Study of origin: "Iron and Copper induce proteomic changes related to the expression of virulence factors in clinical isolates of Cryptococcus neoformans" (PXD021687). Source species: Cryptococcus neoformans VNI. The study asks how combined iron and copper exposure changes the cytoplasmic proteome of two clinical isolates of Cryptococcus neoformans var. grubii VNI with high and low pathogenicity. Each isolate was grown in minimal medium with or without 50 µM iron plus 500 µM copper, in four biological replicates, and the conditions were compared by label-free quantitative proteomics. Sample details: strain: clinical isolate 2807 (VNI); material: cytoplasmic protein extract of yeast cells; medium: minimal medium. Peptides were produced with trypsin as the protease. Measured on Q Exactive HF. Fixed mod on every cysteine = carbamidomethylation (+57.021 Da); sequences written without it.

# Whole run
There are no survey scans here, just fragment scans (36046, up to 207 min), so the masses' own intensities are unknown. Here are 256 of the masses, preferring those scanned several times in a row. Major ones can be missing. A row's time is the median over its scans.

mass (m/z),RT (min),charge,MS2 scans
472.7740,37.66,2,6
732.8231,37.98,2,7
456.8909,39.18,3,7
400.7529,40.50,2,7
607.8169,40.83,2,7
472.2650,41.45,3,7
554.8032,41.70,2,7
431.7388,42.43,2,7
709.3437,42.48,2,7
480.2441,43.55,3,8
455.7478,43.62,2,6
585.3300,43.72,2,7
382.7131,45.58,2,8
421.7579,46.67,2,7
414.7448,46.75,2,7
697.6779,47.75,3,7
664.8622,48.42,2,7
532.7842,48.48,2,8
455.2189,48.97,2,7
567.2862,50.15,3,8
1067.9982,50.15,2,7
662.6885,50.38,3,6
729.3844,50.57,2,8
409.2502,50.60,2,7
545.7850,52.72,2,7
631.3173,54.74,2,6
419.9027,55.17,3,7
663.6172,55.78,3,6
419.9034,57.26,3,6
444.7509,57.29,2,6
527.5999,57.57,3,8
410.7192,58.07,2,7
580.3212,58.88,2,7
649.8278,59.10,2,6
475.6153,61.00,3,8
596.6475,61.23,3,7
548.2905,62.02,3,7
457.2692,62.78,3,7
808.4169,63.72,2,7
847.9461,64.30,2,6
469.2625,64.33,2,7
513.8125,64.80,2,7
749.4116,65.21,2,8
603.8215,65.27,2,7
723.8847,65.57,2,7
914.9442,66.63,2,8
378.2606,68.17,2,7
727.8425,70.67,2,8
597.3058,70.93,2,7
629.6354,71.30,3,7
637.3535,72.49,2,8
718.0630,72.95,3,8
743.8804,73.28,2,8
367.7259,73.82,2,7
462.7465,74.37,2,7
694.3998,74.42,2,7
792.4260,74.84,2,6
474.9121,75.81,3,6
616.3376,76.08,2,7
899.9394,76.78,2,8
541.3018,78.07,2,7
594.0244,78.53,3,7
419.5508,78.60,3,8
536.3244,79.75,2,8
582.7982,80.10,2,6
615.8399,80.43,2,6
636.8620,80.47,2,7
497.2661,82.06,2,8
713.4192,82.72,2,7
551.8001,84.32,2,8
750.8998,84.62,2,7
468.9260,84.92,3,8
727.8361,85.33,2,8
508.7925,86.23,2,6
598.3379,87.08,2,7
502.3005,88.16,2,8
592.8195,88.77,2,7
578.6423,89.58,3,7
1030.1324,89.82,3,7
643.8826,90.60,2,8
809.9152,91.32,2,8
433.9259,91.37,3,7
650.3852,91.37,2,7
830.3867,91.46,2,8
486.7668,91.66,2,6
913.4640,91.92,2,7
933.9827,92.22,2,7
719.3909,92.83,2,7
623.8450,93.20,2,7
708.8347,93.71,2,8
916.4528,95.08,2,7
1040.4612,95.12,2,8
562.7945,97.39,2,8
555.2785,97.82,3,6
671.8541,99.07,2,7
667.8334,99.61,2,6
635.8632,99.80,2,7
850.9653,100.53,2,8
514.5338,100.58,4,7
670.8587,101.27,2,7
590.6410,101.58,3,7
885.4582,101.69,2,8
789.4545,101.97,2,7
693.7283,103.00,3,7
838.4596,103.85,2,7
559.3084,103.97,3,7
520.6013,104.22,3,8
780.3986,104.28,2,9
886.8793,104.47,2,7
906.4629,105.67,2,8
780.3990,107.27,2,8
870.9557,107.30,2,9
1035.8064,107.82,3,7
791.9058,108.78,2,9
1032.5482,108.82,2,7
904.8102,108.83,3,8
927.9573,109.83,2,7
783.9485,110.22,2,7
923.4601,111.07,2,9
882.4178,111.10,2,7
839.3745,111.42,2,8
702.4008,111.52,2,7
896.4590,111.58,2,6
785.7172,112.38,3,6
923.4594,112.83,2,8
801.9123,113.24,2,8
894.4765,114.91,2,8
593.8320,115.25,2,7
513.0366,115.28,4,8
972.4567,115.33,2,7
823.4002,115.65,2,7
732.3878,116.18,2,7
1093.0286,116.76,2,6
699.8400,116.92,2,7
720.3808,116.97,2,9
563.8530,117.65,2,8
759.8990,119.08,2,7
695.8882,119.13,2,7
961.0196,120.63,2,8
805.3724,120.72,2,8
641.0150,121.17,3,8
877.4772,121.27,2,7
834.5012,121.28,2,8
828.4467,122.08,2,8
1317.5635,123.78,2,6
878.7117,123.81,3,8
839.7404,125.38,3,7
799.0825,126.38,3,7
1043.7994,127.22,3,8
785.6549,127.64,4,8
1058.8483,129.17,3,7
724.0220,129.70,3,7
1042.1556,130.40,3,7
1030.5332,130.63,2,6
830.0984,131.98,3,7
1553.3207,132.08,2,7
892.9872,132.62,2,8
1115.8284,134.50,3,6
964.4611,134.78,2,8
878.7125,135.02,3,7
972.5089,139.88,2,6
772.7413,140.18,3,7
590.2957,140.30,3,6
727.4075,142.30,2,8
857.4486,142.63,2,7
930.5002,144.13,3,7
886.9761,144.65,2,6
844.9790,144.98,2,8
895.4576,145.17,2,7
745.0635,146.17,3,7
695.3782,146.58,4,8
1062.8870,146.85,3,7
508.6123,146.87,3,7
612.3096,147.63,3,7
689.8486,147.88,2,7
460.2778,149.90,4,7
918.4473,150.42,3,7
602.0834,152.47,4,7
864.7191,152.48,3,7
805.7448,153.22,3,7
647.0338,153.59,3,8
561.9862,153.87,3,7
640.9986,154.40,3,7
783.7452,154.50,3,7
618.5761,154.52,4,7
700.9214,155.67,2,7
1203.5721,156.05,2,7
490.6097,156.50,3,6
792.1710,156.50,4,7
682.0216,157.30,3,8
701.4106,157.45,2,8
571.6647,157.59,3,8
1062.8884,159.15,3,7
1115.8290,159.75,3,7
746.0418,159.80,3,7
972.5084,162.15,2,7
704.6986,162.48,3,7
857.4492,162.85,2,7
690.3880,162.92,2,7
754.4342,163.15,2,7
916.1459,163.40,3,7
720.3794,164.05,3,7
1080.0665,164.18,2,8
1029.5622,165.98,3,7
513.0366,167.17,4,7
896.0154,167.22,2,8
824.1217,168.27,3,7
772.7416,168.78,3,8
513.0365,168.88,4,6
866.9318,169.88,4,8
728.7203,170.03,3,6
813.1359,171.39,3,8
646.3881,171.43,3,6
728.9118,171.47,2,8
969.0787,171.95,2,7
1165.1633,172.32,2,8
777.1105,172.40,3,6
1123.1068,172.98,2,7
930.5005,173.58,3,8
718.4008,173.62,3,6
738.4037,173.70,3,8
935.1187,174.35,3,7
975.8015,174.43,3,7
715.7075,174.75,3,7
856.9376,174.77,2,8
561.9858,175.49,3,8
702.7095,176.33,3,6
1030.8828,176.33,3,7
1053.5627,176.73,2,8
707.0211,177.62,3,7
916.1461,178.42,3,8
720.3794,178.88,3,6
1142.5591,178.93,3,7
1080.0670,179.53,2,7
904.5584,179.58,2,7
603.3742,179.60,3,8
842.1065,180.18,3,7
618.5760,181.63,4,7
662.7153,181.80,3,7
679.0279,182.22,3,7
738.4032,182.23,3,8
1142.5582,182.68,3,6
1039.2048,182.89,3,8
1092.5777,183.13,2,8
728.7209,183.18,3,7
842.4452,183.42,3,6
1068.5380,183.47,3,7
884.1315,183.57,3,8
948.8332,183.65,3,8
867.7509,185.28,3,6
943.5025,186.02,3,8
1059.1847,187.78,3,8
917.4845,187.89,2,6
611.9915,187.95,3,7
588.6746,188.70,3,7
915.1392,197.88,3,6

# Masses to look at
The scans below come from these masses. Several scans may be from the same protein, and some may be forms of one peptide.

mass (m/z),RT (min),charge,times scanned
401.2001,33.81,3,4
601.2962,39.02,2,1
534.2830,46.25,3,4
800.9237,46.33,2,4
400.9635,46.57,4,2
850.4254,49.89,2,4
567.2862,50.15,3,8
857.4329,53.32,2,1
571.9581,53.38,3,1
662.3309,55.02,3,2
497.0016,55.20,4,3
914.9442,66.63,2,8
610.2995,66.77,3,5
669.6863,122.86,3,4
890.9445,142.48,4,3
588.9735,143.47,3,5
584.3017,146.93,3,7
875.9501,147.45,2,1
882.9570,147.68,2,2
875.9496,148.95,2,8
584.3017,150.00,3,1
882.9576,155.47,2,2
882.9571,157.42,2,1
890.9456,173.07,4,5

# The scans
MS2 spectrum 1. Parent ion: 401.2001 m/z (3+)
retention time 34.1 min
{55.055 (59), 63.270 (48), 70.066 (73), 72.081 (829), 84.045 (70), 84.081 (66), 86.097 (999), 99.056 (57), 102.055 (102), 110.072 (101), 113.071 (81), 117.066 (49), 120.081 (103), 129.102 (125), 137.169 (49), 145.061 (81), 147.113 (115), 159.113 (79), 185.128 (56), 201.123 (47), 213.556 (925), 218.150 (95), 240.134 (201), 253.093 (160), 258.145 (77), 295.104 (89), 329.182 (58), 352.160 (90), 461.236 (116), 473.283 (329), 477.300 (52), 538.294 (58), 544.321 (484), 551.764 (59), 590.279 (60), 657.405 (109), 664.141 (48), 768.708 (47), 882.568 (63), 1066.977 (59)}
Peaks accounted for:
147.113  y1
218.150  y2
461.236  y4
590.279  y5
551.764  y9²⁺
352.160  b3
129.102  y1-H2O
201.123  y2-NH3
329.182  y3-H2O
253.093  int DH
72.081  Imm-V
84.045  Imm-E-H2O
84.081  Imm-K-NH3
86.097  Imm-L/I
102.055  Imm-E
110.072  Imm-H
120.081  Imm-F
Peptide matches:
#1 VDHFLENEAK [99%]

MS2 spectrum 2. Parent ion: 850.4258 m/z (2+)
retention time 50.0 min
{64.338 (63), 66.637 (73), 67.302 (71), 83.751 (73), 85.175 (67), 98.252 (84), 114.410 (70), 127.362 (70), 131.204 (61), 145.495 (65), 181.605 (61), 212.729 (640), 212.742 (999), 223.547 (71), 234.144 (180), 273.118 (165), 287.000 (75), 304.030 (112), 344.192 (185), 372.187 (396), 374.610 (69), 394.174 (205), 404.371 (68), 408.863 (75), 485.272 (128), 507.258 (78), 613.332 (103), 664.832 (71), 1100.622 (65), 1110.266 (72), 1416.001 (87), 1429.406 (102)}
Peaks accounted for:
234.144  y2
394.174  y3
507.258  y4
664.832  y12²⁺
273.118  b3
372.187  b4
485.272  b5
613.332  b7
344.192  a4
Peptide matches:
#1 GTNVIGAHSVQELCSK [90%]

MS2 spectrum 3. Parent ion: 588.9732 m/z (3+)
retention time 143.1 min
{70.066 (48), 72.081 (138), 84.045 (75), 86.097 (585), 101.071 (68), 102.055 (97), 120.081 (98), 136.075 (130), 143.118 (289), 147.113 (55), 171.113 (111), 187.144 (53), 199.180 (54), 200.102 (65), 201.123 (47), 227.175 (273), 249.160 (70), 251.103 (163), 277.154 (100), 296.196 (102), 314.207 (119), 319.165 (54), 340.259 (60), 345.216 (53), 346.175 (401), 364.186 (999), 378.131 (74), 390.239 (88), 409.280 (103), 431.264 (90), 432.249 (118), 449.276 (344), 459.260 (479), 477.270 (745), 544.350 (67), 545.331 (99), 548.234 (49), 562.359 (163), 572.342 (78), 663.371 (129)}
Peaks accounted for:
147.113  y1
663.371  y5
171.113  b2
548.234  b5
143.118  a2
378.131  int DDF
70.066  Imm-P
72.081  Imm-V
84.045  Imm-E-H2O
86.097  Imm-L/I
101.071  Imm-Q
102.055  Imm-E
120.081  Imm-F
136.075  Imm-Y
Peptide matches:
#1 AVDDFIAQLEPYLE(me)K [25%]

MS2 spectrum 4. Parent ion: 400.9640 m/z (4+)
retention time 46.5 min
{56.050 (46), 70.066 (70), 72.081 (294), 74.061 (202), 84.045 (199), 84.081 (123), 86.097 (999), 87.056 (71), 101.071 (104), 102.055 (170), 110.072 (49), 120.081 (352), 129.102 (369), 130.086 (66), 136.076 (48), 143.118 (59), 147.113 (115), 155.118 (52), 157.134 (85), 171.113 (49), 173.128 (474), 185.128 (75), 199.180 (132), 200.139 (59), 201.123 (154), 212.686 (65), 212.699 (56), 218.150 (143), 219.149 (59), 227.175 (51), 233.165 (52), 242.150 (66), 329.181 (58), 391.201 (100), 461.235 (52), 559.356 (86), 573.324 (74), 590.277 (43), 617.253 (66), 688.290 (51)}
Against scan 1, this peptide measures about 399.25 Da heavier. Recurring here: that scan's y1, y2, y4 and y5.
Peaks accounted for:
147.113  y1
74.061  y1²⁺
218.150  y2
461.235  y4
590.277  y5
201.123  b2
129.102  y1-H2O
130.086  y1-NH3
200.139  y2-H2O
329.181  y3-H2O
173.128  a2
143.118  int VA-CO
171.113  int VA
72.081  Imm-V
84.045  Imm-E-H2O
84.081  Imm-K-NH3
86.097  Imm-L/I
87.056  Imm-N
102.055  Imm-E
110.072  Imm-H
120.081  Imm-F
Peptide matches:
#1 TVAKVDHFLENEAK [90%]

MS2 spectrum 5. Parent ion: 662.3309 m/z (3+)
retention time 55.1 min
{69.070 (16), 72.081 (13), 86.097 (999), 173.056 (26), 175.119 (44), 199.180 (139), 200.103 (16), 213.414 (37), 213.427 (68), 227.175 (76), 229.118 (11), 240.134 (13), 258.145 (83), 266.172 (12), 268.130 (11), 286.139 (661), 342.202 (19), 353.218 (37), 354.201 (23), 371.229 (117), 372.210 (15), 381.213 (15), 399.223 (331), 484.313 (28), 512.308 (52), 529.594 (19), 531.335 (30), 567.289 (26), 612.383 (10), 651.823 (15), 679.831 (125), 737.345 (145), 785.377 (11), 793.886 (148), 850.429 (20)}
Peaks accounted for:
175.119  y1
531.335  y4
266.172  y4²⁺
372.210  y6²⁺
679.831  y12²⁺
737.345  y13²⁺
793.886  y14²⁺
850.429  y15²⁺
567.289  y15³⁺
173.056  b2
286.139  b3
399.223  b4
512.308  b5
785.377  y14-NH3²⁺
268.130  b3-H2O
381.213  b4-H2O
258.145  a3
371.229  a4
484.313  a5
199.180  int II-CO
227.175  int II
229.118  int DI
342.202  int DII
86.097  Imm-L/I
Peptide matches:
#1 GDIIIDGGNSHYPDSIRR [90%]

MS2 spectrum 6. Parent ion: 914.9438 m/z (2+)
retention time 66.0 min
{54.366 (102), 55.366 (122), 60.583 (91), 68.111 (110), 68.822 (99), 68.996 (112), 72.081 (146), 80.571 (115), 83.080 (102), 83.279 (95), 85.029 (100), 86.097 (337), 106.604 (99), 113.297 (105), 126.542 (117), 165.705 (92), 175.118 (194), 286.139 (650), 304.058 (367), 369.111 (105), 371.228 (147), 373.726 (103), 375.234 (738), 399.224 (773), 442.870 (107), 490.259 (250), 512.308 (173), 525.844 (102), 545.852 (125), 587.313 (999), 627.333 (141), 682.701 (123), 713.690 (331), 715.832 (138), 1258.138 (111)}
Relative to scan 5, the neutral mass is about 156.10 Da lighter. Recurring here: scan 5's b3, b4, b5 and y1. Shifted by that mass, divided by the ion's charge: that scan's y4 to 375.234 (y3 here), y14²⁺ to 715.832 (y13²⁺ here).
Peaks accounted for:
175.118  y1
375.234  y3
490.259  y4
587.313  y5
715.832  y13²⁺
286.139  b3
399.224  b4
512.308  b5
627.333  b6
371.228  a4
86.097  Imm-L/I
Peptide matches:
#1 GDIIIDGGNSHYPDSIR [99%]

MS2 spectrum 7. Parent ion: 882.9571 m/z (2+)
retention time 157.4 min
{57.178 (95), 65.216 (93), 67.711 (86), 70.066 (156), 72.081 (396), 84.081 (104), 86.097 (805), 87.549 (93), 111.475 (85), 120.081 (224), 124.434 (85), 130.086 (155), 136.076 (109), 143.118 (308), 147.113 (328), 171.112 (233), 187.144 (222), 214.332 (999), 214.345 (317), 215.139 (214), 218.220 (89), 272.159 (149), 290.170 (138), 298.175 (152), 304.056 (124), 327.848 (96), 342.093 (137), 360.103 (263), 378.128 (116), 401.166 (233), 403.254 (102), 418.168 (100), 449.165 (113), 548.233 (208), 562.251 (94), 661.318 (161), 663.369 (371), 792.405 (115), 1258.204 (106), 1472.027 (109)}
Peaks accounted for:
147.113  y1
290.170  y2
403.254  y3
663.369  y5
792.405  y6
171.112  b2
401.166  b4
548.233  b5
661.318  b6
130.086  y1-NH3
272.159  y2-H2O
143.118  a2
378.128  int DDF
70.066  Imm-P
72.081  Imm-V
84.081  Imm-K-NH3
86.097  Imm-L/I
120.081  Imm-F
136.076  Imm-Y
Peptide matches:
#1 AVDDFIAQLEPYLE(me)K [90%]

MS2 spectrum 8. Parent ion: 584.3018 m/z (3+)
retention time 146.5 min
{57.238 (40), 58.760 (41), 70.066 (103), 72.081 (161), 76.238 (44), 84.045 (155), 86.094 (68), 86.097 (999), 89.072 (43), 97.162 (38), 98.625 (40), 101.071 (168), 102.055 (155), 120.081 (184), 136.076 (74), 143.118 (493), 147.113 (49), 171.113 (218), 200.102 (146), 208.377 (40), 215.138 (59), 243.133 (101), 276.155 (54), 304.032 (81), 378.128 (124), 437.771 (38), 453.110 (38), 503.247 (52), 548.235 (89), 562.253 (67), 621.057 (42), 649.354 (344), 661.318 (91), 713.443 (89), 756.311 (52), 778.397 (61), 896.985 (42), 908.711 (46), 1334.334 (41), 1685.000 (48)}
Relative to scan 7, this peptide measures about 14.02 Da lighter. Shared peaks include scan 7's b2, b5, b6 and y1. Shifted by that mass: scan 7's y2 to 276.155, y5 to 649.354, y6 to 778.397.
Peaks accounted for:
147.113  y1
276.155  y2
649.354  y5
778.397  y6
171.113  b2
548.235  b5
661.318  b6
143.118  a2
200.102  int AQ
215.138  int LE-CO
243.133  int LE
378.128  int DDF
503.247  int LEPY
70.066  Imm-P
72.081  Imm-V
84.045  Imm-E-H2O
86.097  Imm-L/I
101.071  Imm-Q
102.055  Imm-E
120.081  Imm-F
136.076  Imm-Y
Peptide matches:
#1 AVDDFIAQLEPYLEK [99%]

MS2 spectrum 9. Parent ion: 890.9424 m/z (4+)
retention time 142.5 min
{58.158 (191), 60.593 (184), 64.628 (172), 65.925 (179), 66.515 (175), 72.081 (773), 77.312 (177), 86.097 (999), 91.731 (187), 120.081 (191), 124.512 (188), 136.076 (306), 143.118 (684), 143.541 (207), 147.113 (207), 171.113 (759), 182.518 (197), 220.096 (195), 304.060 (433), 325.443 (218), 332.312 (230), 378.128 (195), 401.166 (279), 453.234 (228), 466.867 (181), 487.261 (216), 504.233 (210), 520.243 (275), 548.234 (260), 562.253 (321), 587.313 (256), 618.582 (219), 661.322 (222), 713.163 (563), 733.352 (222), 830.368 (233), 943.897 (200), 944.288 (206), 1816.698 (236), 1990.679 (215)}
Compared with scan 8, the neutral mass is about 1809.86 Da heavier. The peaks in common include that scan's b2, b5 and b6.
Peaks accounted for:
587.313  y5
171.113  b2
401.166  b4
548.234  b5
661.322  b6
733.352  y6-NH3
143.118  a2
520.243  a5
378.128  int DDF
72.081  Imm-V
86.097  Imm-L/I
120.081  Imm-F
136.076  Imm-Y
Peptide matches:
#1 AVDDFIAQLEPYLEKGDIIIDGGNSHYPDSIR [60%]

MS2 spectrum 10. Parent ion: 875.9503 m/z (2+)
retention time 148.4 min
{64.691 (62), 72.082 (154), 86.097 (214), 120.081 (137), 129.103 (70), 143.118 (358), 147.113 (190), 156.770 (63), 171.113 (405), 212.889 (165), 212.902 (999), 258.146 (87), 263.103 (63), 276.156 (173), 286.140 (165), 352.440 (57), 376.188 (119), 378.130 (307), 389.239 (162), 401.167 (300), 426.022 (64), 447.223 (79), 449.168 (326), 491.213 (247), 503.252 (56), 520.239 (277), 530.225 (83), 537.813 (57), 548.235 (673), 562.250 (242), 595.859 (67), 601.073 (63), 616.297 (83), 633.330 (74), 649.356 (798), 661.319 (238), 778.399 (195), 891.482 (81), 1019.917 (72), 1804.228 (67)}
Same neutral mass as scan 8, at another charge, but 2 min later. Recurring here: scan 8's b2, b5, b6, y1, y2, y5 and y6.
Peaks accounted for:
147.113  y1
276.156  y2
389.239  y3
649.356  y5
778.399  y6
891.482  y7
171.113  b2
286.140  b3
401.167  b4
548.235  b5
661.319  b6
129.103  y1-H2O
530.225  b5-H2O
143.118  a2
258.146  a3
520.239  a5
263.103  int DF
376.188  int DFI
378.130  int DDF
447.223  int DFIA
491.213  int DDFI
503.252  int LEPY
72.082  Imm-V
86.097  Imm-L/I
120.081  Imm-F
Peptide matches:
#1 AVDDFIAQLEPYLEK [99%]

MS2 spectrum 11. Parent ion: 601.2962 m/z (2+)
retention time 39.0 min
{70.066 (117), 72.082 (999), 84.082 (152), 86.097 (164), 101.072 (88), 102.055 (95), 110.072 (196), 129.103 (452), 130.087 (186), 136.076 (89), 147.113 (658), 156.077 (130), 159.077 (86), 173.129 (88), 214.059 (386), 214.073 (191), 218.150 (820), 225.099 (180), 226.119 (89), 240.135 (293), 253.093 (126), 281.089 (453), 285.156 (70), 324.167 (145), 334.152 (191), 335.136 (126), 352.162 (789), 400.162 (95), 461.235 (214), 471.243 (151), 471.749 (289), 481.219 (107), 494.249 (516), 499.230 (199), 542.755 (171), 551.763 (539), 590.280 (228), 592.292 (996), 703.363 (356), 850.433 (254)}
Same neutral mass as scan 1, in a different charge state, but 5 min later. Recurring here: that scan's b3, y1, y2, y4, y5 and y9²⁺.
Peaks accounted for:
147.113  y1
218.150  y2
461.235  y4
590.280  y5
703.363  y6
850.433  y7
494.249  y8²⁺
551.763  y9²⁺
352.162  b3
499.230  b4
129.103  y1-H2O
130.087  y1-NH3
542.755  y9-H2O²⁺
334.152  b3-H2O
481.219  b4-H2O
324.167  a3
592.292  p-H2O²⁺
225.099  int DH-CO
253.093  int DH
400.162  int DHF
72.082  Imm-V
84.082  Imm-K-NH3
86.097  Imm-L/I
102.055  Imm-E
110.072  Imm-H
Peptide matches:
#1 VDHFLENEAK [99%]

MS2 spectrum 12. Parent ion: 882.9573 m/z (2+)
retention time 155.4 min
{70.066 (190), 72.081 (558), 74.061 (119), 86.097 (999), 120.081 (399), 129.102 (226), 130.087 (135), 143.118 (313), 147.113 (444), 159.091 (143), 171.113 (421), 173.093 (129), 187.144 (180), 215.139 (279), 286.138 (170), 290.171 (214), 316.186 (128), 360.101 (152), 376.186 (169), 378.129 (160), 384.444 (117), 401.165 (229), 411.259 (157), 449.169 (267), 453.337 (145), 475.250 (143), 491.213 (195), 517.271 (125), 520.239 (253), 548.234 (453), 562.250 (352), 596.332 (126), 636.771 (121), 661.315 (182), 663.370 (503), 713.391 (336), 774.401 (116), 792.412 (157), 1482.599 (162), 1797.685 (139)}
The same precursor as scan 7, but 2 min earlier. Shared peaks include that scan's b2, b4, b5, b6, y1, y2, y5 and y6.
Peaks accounted for:
147.113  y1
290.171  y2
663.370  y5
792.412  y6
171.113  b2
286.138  b3
401.165  b4
548.234  b5
661.315  b6
129.102  y1-H2O
130.087  y1-NH3
774.401  y6-H2O
143.118  a2
520.239  a5
376.186  int DFI
378.129  int DDF
491.213  int DDFI
70.066  Imm-P
72.081  Imm-V
86.097  Imm-L/I
120.081  Imm-F
Peptide matches:
#1 AVDDFIAQLEPYLE(me)K [90%]

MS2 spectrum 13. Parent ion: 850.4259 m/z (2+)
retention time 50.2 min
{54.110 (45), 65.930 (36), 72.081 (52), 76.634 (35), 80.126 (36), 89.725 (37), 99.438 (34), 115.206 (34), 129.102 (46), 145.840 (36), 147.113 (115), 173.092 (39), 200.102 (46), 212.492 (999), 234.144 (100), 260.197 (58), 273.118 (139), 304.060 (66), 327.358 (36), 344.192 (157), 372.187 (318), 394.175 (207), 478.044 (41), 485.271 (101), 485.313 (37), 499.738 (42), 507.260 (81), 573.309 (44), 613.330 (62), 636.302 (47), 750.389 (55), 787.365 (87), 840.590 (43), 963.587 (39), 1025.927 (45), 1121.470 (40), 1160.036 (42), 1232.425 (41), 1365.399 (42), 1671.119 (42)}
The same precursor as scan 2 and at about the same time. The peaks in common include scan 2's b3, b4, b5, b7, y2, y3 and y4.
Peaks accounted for:
147.113  y1
234.144  y2
394.175  y3
507.260  y4
636.302  y5
273.118  b3
372.187  b4
485.271  b5
613.330  b7
750.389  b8
129.102  y1-H2O
344.192  a4
72.081  Imm-V
Peptide matches:
#1 GTNVIGAHSVQELCSK [99%]

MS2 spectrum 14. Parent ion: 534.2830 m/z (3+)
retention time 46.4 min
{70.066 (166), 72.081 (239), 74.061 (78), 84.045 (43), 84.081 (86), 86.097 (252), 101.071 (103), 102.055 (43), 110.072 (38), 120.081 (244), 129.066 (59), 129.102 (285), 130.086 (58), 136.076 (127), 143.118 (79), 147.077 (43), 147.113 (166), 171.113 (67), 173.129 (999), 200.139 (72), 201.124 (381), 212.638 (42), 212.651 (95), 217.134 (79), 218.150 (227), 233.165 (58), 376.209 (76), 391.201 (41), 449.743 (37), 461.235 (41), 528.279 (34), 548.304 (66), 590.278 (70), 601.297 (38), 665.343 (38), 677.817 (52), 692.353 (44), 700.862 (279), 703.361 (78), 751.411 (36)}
The same neutral mass as scan 4, in a different charge state and at about the same time. Recurring here: that scan's b2, y1, y1²⁺, y2, y4 and y5.
Peaks accounted for:
147.113  y1
74.061  y1²⁺
218.150  y2
461.235  y4
590.278  y5
703.361  y6
601.297  y10²⁺
665.343  y11²⁺
700.862  y12²⁺
201.124  b2
751.411  b7
376.209  b7²⁺
449.743  b8²⁺
692.353  b12²⁺
129.102  y1-H2O
130.086  y1-NH3
200.139  y2-H2O
173.129  a2
528.279  p-H2O³⁺
143.118  int VA-CO
171.113  int VA
72.081  Imm-V
84.045  Imm-E-H2O
84.081  Imm-K-NH3
86.097  Imm-L/I
102.055  Imm-E
110.072  Imm-H
120.081  Imm-F
Peptide matches:
#1 TVAKVDHFLENEAK [99%]

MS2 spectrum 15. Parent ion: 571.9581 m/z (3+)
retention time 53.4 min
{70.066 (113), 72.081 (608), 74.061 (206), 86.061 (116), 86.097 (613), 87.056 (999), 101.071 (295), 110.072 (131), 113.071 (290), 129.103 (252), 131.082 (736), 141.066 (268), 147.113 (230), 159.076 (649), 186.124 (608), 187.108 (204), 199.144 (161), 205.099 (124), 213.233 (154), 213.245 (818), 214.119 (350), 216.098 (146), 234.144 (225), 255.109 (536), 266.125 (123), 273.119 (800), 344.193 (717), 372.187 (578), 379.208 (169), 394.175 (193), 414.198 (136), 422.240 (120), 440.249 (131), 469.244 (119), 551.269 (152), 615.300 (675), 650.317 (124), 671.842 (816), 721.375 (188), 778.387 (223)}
Against scan 13, this peptide measures about 14.02 Da heavier. The peaks in common include that scan's b3, b4, y1, y2 and y3. Shifted by that mass: that scan's y5 to 650.317.
Peaks accounted for:
147.113  y1
74.061  y1²⁺
234.144  y2
394.175  y3
650.317  y5
551.269  y9²⁺
615.300  y11²⁺
671.842  y12²⁺
721.375  y13²⁺
159.076  b2
273.119  b3
372.187  b4
129.103  y1-H2O
141.066  b2-H2O
255.109  b3-H2O
131.082  a2
344.193  a4
186.124  int NV-CO
187.108  int SV
214.119  int NV
216.098  int TN
266.125  int GAH
379.208  int IGAH
72.081  Imm-V
86.097  Imm-L/I
87.056  Imm-N
101.071  Imm-Q
110.072  Imm-H
Peptide matches:
#1 GTNVIGAHSVQE(me)LCSK [85%]

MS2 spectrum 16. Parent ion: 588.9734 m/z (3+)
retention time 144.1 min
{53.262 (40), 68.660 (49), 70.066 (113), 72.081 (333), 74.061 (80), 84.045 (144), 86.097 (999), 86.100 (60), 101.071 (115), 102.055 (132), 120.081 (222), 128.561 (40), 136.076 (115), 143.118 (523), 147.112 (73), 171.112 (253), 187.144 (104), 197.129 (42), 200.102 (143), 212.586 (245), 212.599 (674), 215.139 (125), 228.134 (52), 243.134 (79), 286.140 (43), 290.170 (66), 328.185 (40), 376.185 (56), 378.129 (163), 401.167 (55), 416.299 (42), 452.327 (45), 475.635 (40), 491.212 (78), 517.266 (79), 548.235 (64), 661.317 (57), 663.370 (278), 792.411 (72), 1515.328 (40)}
Same neutral mass as scan 7, in a different charge state, but 13 min earlier. Recurring here: that scan's b2, b4, b5, b6, y1, y2, y5 and y6.
Peaks accounted for:
147.112  y1
74.061  y1²⁺
290.170  y2
663.370  y5
792.411  y6
171.112  b2
286.140  b3
401.167  b4
548.235  b5
661.317  b6
143.118  a2
200.102  int AQ
215.139  int LE-CO
243.134  int LE
376.185  int DFI
378.129  int DDF
491.212  int DDFI
517.266  int PYLE(me)
70.066  Imm-P
72.081  Imm-V
84.045  Imm-E-H2O
86.097  Imm-L/I
101.071  Imm-Q
102.055  Imm-E
120.081  Imm-F
136.076  Imm-Y
Peptide matches:
#1 AVDDFIAQLEPYLE(me)K [90%]

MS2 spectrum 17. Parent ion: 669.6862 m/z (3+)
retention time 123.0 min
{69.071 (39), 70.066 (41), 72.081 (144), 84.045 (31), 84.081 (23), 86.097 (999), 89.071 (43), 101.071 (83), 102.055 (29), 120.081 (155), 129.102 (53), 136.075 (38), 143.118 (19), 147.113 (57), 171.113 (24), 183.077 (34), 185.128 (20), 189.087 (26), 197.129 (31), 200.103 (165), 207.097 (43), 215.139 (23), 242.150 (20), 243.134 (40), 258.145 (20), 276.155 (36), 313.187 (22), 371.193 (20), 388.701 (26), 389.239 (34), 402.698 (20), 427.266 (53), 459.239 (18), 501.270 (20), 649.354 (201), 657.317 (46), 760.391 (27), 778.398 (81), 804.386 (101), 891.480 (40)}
Relative to scan 10, this peptide measures about 256.15 Da heavier. Recurring here: scan 10's y1, y2, y3, y5, y6 and y7. Shifted by that mass: scan 10's b2 to 427.266 (b5 here), b4 to 657.317 (b7 here), b5 to 804.386 (b8 here).
Peaks accounted for:
147.113  y1
276.155  y2
389.239  y3
649.354  y5
778.398  y6
891.480  y7
427.266  b5
657.317  b7
804.386  b8
402.698  b8²⁺
459.239  b9²⁺
129.102  y1-H2O
258.145  y2-H2O
760.391  y6-H2O
501.270  y8-H2O²⁺
120.081  b3-H2O²⁺
101.071  a2
143.118  int AV-CO
171.113  int AV
185.128  int IA
200.103  int AQ
215.139  int LE-CO
242.150  int QL
243.134  int LE
313.187  int IAQ
371.193  int QLE
70.066  Imm-P
72.081  Imm-V
84.045  Imm-E-H2O
84.081  Imm-K-NH3
86.097  Imm-L/I
102.055  Imm-E
136.075  Imm-Y
Peptide matches:
#1 AGKAVDDFIAQLEPYLEK [99%]

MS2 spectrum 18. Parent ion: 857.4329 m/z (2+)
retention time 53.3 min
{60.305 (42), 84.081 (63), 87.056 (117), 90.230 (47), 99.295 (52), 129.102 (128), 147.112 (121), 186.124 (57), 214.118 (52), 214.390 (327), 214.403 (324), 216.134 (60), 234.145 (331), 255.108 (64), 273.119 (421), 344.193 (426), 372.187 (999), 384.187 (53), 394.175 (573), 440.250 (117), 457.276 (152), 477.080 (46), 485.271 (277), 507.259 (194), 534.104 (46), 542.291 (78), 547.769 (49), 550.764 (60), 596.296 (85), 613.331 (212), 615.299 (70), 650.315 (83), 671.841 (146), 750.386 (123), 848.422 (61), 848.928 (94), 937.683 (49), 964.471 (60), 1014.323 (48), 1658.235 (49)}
The same neutral mass as scan 15, at another charge and at about the same time. Recurring here: that scan's b3, b4, y1, y2, y3, y5, y11²⁺ and y12²⁺.
Peaks accounted for:
147.112  y1
234.145  y2
394.175  y3
507.259  y4
650.315  y5
964.471  y8
615.299  y11²⁺
671.841  y12²⁺
273.119  b3
372.187  b4
485.271  b5
542.291  b6
613.331  b7
750.386  b8
129.102  y1-H2O
216.134  y2-H2O
255.108  b3-H2O
596.296  b7-NH3
344.193  a4
457.276  a5
848.422  p-H2O²⁺
186.124  int NV-CO
214.118  int NV
84.081  Imm-K-NH3
87.056  Imm-N
848.928  p-H2O²⁺+i
Peptide matches:
#1 GTNVIGAHSVQE(me)LCSK [90%]

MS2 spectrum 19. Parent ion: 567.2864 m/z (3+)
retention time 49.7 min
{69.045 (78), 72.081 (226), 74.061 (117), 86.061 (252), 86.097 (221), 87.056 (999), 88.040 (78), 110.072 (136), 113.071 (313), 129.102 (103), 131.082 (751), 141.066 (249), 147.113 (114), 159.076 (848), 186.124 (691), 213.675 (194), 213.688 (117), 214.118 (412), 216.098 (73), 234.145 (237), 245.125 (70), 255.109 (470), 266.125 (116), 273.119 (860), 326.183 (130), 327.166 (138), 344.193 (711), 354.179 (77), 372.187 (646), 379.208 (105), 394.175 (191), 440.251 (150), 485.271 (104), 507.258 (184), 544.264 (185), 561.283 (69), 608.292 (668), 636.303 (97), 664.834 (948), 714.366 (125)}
The same neutral mass as scan 13, in a different charge state. Shared peaks include that scan's b3, b4, b5, y1, y2, y3, y4 and y5.
Peaks accounted for:
147.113  y1
74.061  y1²⁺
234.145  y2
394.175  y3
507.258  y4
636.303  y5
544.264  y9²⁺
608.292  y11²⁺
664.834  y12²⁺
714.366  y13²⁺
159.076  b2
273.119  b3
372.187  b4
485.271  b5
129.102  y1-H2O
141.066  b2-H2O
255.109  b3-H2O
354.179  b4-H2O
131.082  a2
245.125  a3
344.193  a4
561.283  p-H2O³⁺
186.124  int NV-CO
214.118  int NV
216.098  int TN
266.125  int GAH
379.208  int IGAH
72.081  Imm-V
86.097  Imm-L/I
87.056  Imm-N
110.072  Imm-H
Peptide matches:
#1 GTNVIGAHSVQELCSK [99%]

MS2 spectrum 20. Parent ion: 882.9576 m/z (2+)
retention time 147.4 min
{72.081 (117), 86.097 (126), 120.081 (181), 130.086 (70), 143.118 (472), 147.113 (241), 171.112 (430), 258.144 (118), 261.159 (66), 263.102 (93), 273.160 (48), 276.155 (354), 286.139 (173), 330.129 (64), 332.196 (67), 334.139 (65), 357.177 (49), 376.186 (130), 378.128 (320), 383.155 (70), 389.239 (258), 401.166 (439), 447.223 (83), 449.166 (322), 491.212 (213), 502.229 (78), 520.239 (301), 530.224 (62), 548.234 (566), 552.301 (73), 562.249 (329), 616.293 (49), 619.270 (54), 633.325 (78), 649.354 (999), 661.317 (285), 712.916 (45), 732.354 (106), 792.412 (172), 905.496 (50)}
The same precursor as scan 12, but 8 min earlier. A modification may sit on another residue here, which would move the fragments between the two sites. Shared peaks include scan 12's b2, b3, b4, b5, b6, y1 and y6.
Peaks accounted for:
147.113  y1
276.155  y2
389.239  y3
552.301  y4
649.354  y5
792.412  y6
905.496  y7
171.112  b2
286.139  b3
401.166  b4
548.234  b5
661.317  b6
732.354  b7
130.086  y1-NH3
383.155  b4-H2O
530.224  b5-H2O
143.118  a2
258.144  a3
520.239  a5
633.325  a6
261.159  int FI
263.102  int DF
330.129  int VDD
332.196  int FIA
376.186  int DFI
378.128  int DDF
447.223  int DFIA
491.212  int DDFI
72.081  Imm-V
86.097  Imm-L/I
120.081  Imm-F
Peptide matches:
#1 AVDDFIAQLE(me)PYLEK [90%]

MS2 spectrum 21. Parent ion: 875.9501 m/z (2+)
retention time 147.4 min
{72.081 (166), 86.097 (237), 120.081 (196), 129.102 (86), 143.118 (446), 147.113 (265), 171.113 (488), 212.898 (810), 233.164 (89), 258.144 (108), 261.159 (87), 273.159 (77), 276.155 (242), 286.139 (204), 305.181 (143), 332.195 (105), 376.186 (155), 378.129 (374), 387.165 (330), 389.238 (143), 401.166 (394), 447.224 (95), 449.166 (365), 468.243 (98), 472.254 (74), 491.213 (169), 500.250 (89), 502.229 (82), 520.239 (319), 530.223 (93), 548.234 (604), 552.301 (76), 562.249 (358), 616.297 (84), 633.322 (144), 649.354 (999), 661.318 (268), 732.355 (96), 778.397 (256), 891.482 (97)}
Same precursor as scan 10. Recurring here: scan 10's b5, b6, y1, y2, y3, y5, y6 and y7.
Peaks accounted for:
147.113  y1
276.155  y2
389.238  y3
552.301  y4
649.354  y5
778.397  y6
891.482  y7
171.113  b2
286.139  b3
401.166  b4
548.234  b5
661.318  b6
732.355  b7
129.102  y1-H2O
530.223  b5-H2O
143.118  a2
258.144  a3
520.239  a5
633.322  a6
233.164  int FI-CO
261.159  int FI
332.195  int FIA
376.186  int DFI
378.129  int DDF
447.224  int DFIA
468.243  int QLEP
491.213  int DDFI
72.081  Imm-V
86.097  Imm-L/I
120.081  Imm-F
Peptide matches:
#1 AVDDFIAQLEPYLEK [99%]

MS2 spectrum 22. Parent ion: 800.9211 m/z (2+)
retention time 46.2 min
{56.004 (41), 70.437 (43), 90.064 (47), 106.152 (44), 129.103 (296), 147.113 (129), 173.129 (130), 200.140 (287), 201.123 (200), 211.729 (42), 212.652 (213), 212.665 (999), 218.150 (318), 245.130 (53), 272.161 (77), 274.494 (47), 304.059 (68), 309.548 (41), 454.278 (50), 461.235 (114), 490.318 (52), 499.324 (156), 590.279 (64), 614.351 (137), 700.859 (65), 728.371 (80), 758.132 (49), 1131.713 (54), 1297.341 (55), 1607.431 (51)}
Same neutral mass as scan 14, at another charge and at about the same time. The peaks in common include scan 14's b2, y1, y2, y4, y5 and y12²⁺.
Peaks accounted for:
147.113  y1
218.150  y2
461.235  y4
590.279  y5
700.859  y12²⁺
201.123  b2
272.161  b3
499.324  b5
614.351  b6
129.103  y1-H2O
200.140  y2-H2O
173.129  a2
Peptide matches:
#1 TVAKVDHFLENEAK [99%]

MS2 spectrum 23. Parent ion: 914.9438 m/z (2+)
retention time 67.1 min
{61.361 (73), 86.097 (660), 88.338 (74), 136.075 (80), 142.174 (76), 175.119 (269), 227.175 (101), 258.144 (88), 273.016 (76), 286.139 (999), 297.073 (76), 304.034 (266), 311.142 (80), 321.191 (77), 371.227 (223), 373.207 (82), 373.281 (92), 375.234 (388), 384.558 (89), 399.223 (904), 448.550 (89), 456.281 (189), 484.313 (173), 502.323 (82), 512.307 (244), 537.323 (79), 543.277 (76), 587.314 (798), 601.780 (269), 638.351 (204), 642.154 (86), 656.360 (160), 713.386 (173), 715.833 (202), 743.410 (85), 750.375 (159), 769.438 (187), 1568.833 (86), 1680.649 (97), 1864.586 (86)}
Same precursor as scan 6. Recurring here: that scan's b3, b4, b5, y1, y3, y5 and y13²⁺.
Peaks accounted for:
175.119  y1
375.234  y3
587.314  y5
750.375  y6
601.780  y11²⁺
715.833  y13²⁺
286.139  b3
399.223  b4
512.307  b5
258.144  a3
371.227  a4
484.313  a5
227.175  int II
86.097  Imm-L/I
136.075  Imm-Y
Peptide matches:
#1 GDIIIDGGNSHYPDSIR [99%]

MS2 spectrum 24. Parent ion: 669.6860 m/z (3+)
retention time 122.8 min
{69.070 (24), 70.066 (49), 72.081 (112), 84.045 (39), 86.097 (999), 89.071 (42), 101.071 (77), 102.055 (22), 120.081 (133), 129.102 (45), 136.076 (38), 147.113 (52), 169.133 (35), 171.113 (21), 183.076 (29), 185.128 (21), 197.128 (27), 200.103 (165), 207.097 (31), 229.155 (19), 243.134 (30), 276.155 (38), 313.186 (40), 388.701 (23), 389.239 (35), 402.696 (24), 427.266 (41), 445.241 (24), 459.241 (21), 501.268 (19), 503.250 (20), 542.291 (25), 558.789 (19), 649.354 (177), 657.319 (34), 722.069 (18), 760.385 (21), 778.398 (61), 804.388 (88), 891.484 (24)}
Same precursor as scan 17 and at about the same time. Recurring here: that scan's b8²⁺, b9²⁺, y1, y2, y3, y5, y6 and y7.
Peaks accounted for:
147.113  y1
276.155  y2
389.239  y3
649.354  y5
778.398  y6
891.484  y7
427.266  b5
542.291  b6
657.319  b7
804.388  b8
402.696  b8²⁺
459.241  b9²⁺
558.789  b11²⁺
129.102  y1-H2O
760.385  y6-H2O
501.268  y8-H2O²⁺
120.081  b3-H2O²⁺
101.071  a2
171.113  int AV
185.128  int IA
200.103  int AQ
243.134  int LE
313.186  int IAQ
503.250  int LEPY
70.066  Imm-P
72.081  Imm-V
84.045  Imm-E-H2O
86.097  Imm-L/I
102.055  Imm-E
136.076  Imm-Y
Peptide matches:
#1 AGKAVDDFIAQLEPYLEK [99%]

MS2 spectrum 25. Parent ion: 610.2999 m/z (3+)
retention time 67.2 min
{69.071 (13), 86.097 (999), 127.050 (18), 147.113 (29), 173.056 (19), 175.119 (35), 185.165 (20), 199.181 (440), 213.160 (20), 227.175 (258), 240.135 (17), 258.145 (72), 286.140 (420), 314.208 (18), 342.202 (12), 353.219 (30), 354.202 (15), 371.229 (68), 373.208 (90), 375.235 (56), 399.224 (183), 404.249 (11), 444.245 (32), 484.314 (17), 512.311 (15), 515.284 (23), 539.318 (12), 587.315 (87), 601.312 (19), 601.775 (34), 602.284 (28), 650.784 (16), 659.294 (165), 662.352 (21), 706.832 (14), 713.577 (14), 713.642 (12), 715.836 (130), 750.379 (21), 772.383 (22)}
The same neutral mass as scan 6, at another charge. The peaks in common include scan 6's b3, b4, b5, y1, y3, y5 and y13²⁺.
Peaks accounted for:
175.119  y1
375.235  y3
587.315  y5
750.379  y6
601.775  y11²⁺
659.294  y12²⁺
715.836  y13²⁺
772.383  y14²⁺
173.056  b2
286.140  b3
399.224  b4
512.311  b5
650.784  y12-NH3²⁺
706.832  y13-H2O²⁺
258.145  a3
371.229  a4
484.314  a5
342.202  int DII
86.097  Imm-L/I
Peptide matches:
#1 GDIIIDGGNSHYPDSIR [99%]
Probable co-eluting peptide: LLSDEFAAPEK [z=2] - y1 147.113, b2 227.175, b3 314.208, y3 373.208, y4 444.245, y5 515.284, y6 662.352

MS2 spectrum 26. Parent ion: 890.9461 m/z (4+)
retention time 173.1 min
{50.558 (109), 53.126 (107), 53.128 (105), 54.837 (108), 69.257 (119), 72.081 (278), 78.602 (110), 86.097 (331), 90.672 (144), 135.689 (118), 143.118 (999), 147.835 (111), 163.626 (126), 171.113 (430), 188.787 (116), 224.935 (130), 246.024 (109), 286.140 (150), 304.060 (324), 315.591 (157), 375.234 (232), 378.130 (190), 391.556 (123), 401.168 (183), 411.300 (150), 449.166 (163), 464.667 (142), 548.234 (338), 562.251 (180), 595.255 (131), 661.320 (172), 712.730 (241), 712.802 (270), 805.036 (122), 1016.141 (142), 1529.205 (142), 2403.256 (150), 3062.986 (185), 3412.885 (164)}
Against scan 10, this peptide measures about 1809.87 Da heavier. The peaks in common include scan 10's b2, b3, b4, b5 and b6.
Peaks accounted for:
375.234  y3
171.113  b2
286.140  b3
401.168  b4
548.234  b5
661.320  b6
143.118  a2
378.130  int DDF
72.081  Imm-V
86.097  Imm-L/I
Peptide matches:
#1 AVDDFIAQLEPYLEKGDIIIDGGNSHYPDSIR [60%]

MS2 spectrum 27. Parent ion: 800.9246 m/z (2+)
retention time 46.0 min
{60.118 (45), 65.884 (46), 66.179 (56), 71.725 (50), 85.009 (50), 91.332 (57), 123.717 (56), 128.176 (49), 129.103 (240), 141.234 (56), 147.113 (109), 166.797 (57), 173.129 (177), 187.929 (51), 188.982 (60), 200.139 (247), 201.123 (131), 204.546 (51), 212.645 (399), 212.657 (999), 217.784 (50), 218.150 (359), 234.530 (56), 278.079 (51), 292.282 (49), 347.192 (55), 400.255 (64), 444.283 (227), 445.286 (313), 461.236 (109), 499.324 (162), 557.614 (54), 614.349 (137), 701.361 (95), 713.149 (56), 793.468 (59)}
Same precursor as scan 22 and at about the same time. The peaks in common include that scan's b2, b5, b6, y1, y2 and y4.
Peaks accounted for:
147.113  y1
218.150  y2
347.192  y3
461.236  y4
201.123  b2
400.255  b4
499.324  b5
614.349  b6
129.103  y1-H2O
200.139  y2-H2O
173.129  a2
Peptide matches:
#1 TVAKVDHFLENEAK [90%]

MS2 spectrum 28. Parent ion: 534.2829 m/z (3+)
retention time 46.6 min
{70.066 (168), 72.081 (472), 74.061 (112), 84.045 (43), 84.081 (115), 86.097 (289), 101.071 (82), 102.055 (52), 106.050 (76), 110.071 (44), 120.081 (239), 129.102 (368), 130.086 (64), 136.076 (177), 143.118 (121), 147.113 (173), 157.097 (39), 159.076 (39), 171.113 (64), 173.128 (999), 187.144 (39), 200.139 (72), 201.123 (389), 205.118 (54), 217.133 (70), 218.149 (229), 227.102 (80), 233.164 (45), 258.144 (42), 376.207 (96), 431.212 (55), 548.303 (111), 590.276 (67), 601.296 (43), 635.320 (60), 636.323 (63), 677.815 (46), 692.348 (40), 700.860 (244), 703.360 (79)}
Same neutral mass as scan 4, at another charge and at about the same time. Shared peaks include scan 4's b2, y1, y1²⁺, y2 and y5.
Peaks accounted for:
147.113  y1
74.061  y1²⁺
218.149  y2
590.276  y5
703.360  y6
601.296  y10²⁺
700.860  y12²⁺
201.123  b2
376.207  b7²⁺
692.348  b12²⁺
129.102  y1-H2O
130.086  y1-NH3
200.139  y2-H2O
173.128  a2
143.118  int VA-CO
171.113  int VA
72.081  Imm-V
84.045  Imm-E-H2O
84.081  Imm-K-NH3
86.097  Imm-L/I
102.055  Imm-E
110.071  Imm-H
120.081  Imm-F
Peptide matches:
#1 TVAKVDHFLENEAK [99%]

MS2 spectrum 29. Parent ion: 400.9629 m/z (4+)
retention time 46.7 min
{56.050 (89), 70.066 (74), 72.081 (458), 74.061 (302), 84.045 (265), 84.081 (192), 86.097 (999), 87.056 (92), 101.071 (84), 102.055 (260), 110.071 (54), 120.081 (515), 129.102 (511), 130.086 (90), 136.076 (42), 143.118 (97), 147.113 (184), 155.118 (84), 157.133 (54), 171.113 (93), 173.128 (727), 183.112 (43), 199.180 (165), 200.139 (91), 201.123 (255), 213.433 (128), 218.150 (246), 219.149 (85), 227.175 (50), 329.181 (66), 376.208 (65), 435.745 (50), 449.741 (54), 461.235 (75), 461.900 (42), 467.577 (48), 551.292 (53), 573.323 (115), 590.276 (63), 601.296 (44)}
Same neutral mass as scan 28, in a different charge state and at about the same time. Shared peaks include scan 28's b2, b7²⁺, y1, y1²⁺, y2, y5 and y10²⁺.
Peaks accounted for:
147.113  y1
74.061  y1²⁺
218.150  y2
461.235  y4
590.276  y5
601.296  y10²⁺
467.577  y12³⁺
201.123  b2
376.208  b7²⁺
449.741  b8²⁺
461.900  b12³⁺
129.102  y1-H2O
130.086  y1-NH3
200.139  y2-H2O
329.181  y3-H2O
183.112  b2-H2O
173.128  a2
143.118  int VA-CO
171.113  int VA
72.081  Imm-V
84.045  Imm-E-H2O
84.081  Imm-K-NH3
86.097  Imm-L/I
87.056  Imm-N
102.055  Imm-E
110.071  Imm-H
120.081  Imm-F
Peptide matches:
#1 TVAKVDHFLENEAK [99%]

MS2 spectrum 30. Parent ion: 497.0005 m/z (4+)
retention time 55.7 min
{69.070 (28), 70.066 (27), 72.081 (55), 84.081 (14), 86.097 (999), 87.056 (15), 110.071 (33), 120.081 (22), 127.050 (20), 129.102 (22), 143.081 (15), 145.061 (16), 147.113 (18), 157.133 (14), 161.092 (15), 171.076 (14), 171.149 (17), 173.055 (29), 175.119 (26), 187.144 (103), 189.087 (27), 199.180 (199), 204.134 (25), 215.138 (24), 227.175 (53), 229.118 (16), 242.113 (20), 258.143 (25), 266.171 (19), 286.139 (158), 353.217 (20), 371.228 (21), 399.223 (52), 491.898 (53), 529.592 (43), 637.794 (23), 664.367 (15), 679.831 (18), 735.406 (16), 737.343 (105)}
The same neutral mass as scan 5, at another charge. The peaks in common include scan 5's b2, b3, b4, y1, y4²⁺, y12²⁺ and y13²⁺.
Peaks accounted for:
175.119  y1
266.171  y4²⁺
679.831  y12²⁺
737.343  y13²⁺
491.898  y13³⁺
529.592  y14³⁺
173.055  b2
286.139  b3
399.223  b4
145.061  a2
258.143  a3
371.228  a4
199.180  int II-CO
227.175  int II
229.118  int DI
70.066  Imm-P
86.097  Imm-L/I
87.056  Imm-N
110.071  Imm-H
Peptide matches:
#1 GDIIIDGGNSHYPDSIRR [90%]

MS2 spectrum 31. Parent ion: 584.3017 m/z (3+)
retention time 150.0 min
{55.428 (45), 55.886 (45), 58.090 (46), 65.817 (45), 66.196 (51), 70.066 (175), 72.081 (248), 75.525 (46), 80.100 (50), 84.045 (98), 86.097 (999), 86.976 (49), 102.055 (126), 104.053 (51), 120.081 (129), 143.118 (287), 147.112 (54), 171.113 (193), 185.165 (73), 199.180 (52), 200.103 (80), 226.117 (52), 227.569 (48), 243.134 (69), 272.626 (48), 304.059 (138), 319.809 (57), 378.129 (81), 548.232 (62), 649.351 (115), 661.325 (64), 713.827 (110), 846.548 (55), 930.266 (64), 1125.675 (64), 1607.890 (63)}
The same precursor as scan 8, but 3 min later. The peaks in common include scan 8's b2, b5, b6, y1 and y5.
Peaks accounted for:
147.112  y1
649.351  y5
171.113  b2
548.232  b5
661.325  b6
143.118  a2
200.103  int AQ
243.134  int LE
378.129  int DDF
70.066  Imm-P
72.081  Imm-V
84.045  Imm-E-H2O
86.097  Imm-L/I
102.055  Imm-E
120.081  Imm-F
Peptide matches:
#1 AVDDFIAQLEPYLEK [90%]

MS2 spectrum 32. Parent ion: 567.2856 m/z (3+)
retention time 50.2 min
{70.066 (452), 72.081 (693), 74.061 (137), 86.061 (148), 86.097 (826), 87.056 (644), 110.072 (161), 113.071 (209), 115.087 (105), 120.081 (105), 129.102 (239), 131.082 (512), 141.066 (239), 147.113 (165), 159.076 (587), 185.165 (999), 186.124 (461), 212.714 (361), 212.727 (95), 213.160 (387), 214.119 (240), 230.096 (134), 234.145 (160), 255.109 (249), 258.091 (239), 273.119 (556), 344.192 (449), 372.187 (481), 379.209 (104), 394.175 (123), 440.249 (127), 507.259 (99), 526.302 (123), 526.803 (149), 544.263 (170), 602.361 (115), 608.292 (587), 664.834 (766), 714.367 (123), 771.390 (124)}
The same neutral mass as scan 2, in a different charge state and at about the same time. Recurring here: that scan's b3, b4, y2, y3, y4 and y12²⁺.
Peaks accounted for:
147.113  y1
74.061  y1²⁺
234.145  y2
394.175  y3
507.259  y4
544.263  y9²⁺
608.292  y11²⁺
664.834  y12²⁺
714.367  y13²⁺
771.390  y14²⁺
159.076  b2
273.119  b3
372.187  b4
129.102  y1-H2O
141.066  b2-H2O
255.109  b3-H2O
131.082  a2
344.192  a4
185.165  int VI-CO
186.124  int NV-CO
213.160  int VI
214.119  int NV
379.209  int IGAH
72.081  Imm-V
86.097  Imm-L/I
87.056  Imm-N
110.072  Imm-H
Peptide matches:
#1 GTNVIGAHSVQELCSK [99%]

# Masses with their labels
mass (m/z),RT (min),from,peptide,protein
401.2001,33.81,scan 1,VDHFLENEAK,"6-phosphogluconate dehydrogenase, decarboxylating (J9VI11)"
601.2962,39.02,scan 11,VDHFLENEAK,"6-phosphogluconate dehydrogenase, decarboxylating (J9VI11)"
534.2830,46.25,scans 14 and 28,TVAKVDHFLENEAK,"6-phosphogluconate dehydrogenase, decarboxylating (J9VI11)"
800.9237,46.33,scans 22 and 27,TVAKVDHFLENEAK,"6-phosphogluconate dehydrogenase, decarboxylating (J9VI11)"
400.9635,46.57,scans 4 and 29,TVAKVDHFLENEAK,"6-phosphogluconate dehydrogenase, decarboxylating (J9VI11)"
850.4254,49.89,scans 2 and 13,GTNVIGAHSVQELCSK,"6-phosphogluconate dehydrogenase, decarboxylating (J9VI11)"
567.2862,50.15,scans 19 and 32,GTNVIGAHSVQELCSK,"6-phosphogluconate dehydrogenase, decarboxylating (J9VI11)"
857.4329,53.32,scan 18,GTNVIGAHSVQE(me)LCSK,"6-phosphogluconate dehydrogenase, decarboxylating (J9VI11)"
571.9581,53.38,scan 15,GTNVIGAHSVQE(me)LCSK,"6-phosphogluconate dehydrogenase, decarboxylating (J9VI11)"
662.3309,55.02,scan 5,GDIIIDGGNSHYPDSIRR,"6-phosphogluconate dehydrogenase, decarboxylating (J9VI11)"
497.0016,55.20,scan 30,GDIIIDGGNSHYPDSIRR,"6-phosphogluconate dehydrogenase, decarboxylating (J9VI11)"
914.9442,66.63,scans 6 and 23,GDIIIDGGNSHYPDSIR,"6-phosphogluconate dehydrogenase, decarboxylating (J9VI11)"
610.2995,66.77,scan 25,GDIIIDGGNSHYPDSIR,"6-phosphogluconate dehydrogenase, decarboxylating (J9VI11)"
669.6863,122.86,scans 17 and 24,AGKAVDDFIAQLEPYLEK,"6-phosphogluconate dehydrogenase, decarboxylating (J9VI11)"
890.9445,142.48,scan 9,AVDDFIAQLEPYLEKGDIIIDGGNSHYPDSIR (uncertain),"6-phosphogluconate dehydrogenase, decarboxylating (J9VI11), if the peptide is right"
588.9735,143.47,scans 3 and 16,AVDDFIAQLEPYLE(me)K,"6-phosphogluconate dehydrogenase, decarboxylating (J9VI11)"
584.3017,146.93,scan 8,AVDDFIAQLEPYLEK,"6-phosphogluconate dehydrogenase, decarboxylating (J9VI11)"
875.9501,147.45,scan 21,AVDDFIAQLEPYLEK,"6-phosphogluconate dehydrogenase, decarboxylating (J9VI11)"
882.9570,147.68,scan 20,AVDDFIAQLE(me)PYLEK,"6-phosphogluconate dehydrogenase, decarboxylating (J9VI11)"
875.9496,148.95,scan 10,AVDDFIAQLEPYLEK,"6-phosphogluconate dehydrogenase, decarboxylating (J9VI11)"
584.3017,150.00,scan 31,AVDDFIAQLEPYLEK,"6-phosphogluconate dehydrogenase, decarboxylating (J9VI11)"
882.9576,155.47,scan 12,AVDDFIAQLEPYLE(me)K,"6-phosphogluconate dehydrogenase, decarboxylating (J9VI11)"
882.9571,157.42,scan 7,AVDDFIAQLEPYLE(me)K,"6-phosphogluconate dehydrogenase, decarboxylating (J9VI11)"
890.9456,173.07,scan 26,AVDDFIAQLEPYLEKGDIIIDGGNSHYPDSIR (uncertain),"6-phosphogluconate dehydrogenase, decarboxylating (J9VI11), if the peptide is right"

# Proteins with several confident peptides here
- Scans 1, 2, 4, 5, 6, 7, 8, 10, 11, 12, 13, 14, 15, 16, 17, 18, 19, 20, 21, 22, 23, 24, 25, 27, 28, 29, 30, 31 and 32: 7 peptides of 6-phosphogluconate dehydrogenase, decarboxylating (CNAG_07561, J9VI11). These scans cover residues 37-66 and 79-114 of its 491 residues. Scans 3, 9 and 26 may belong here too.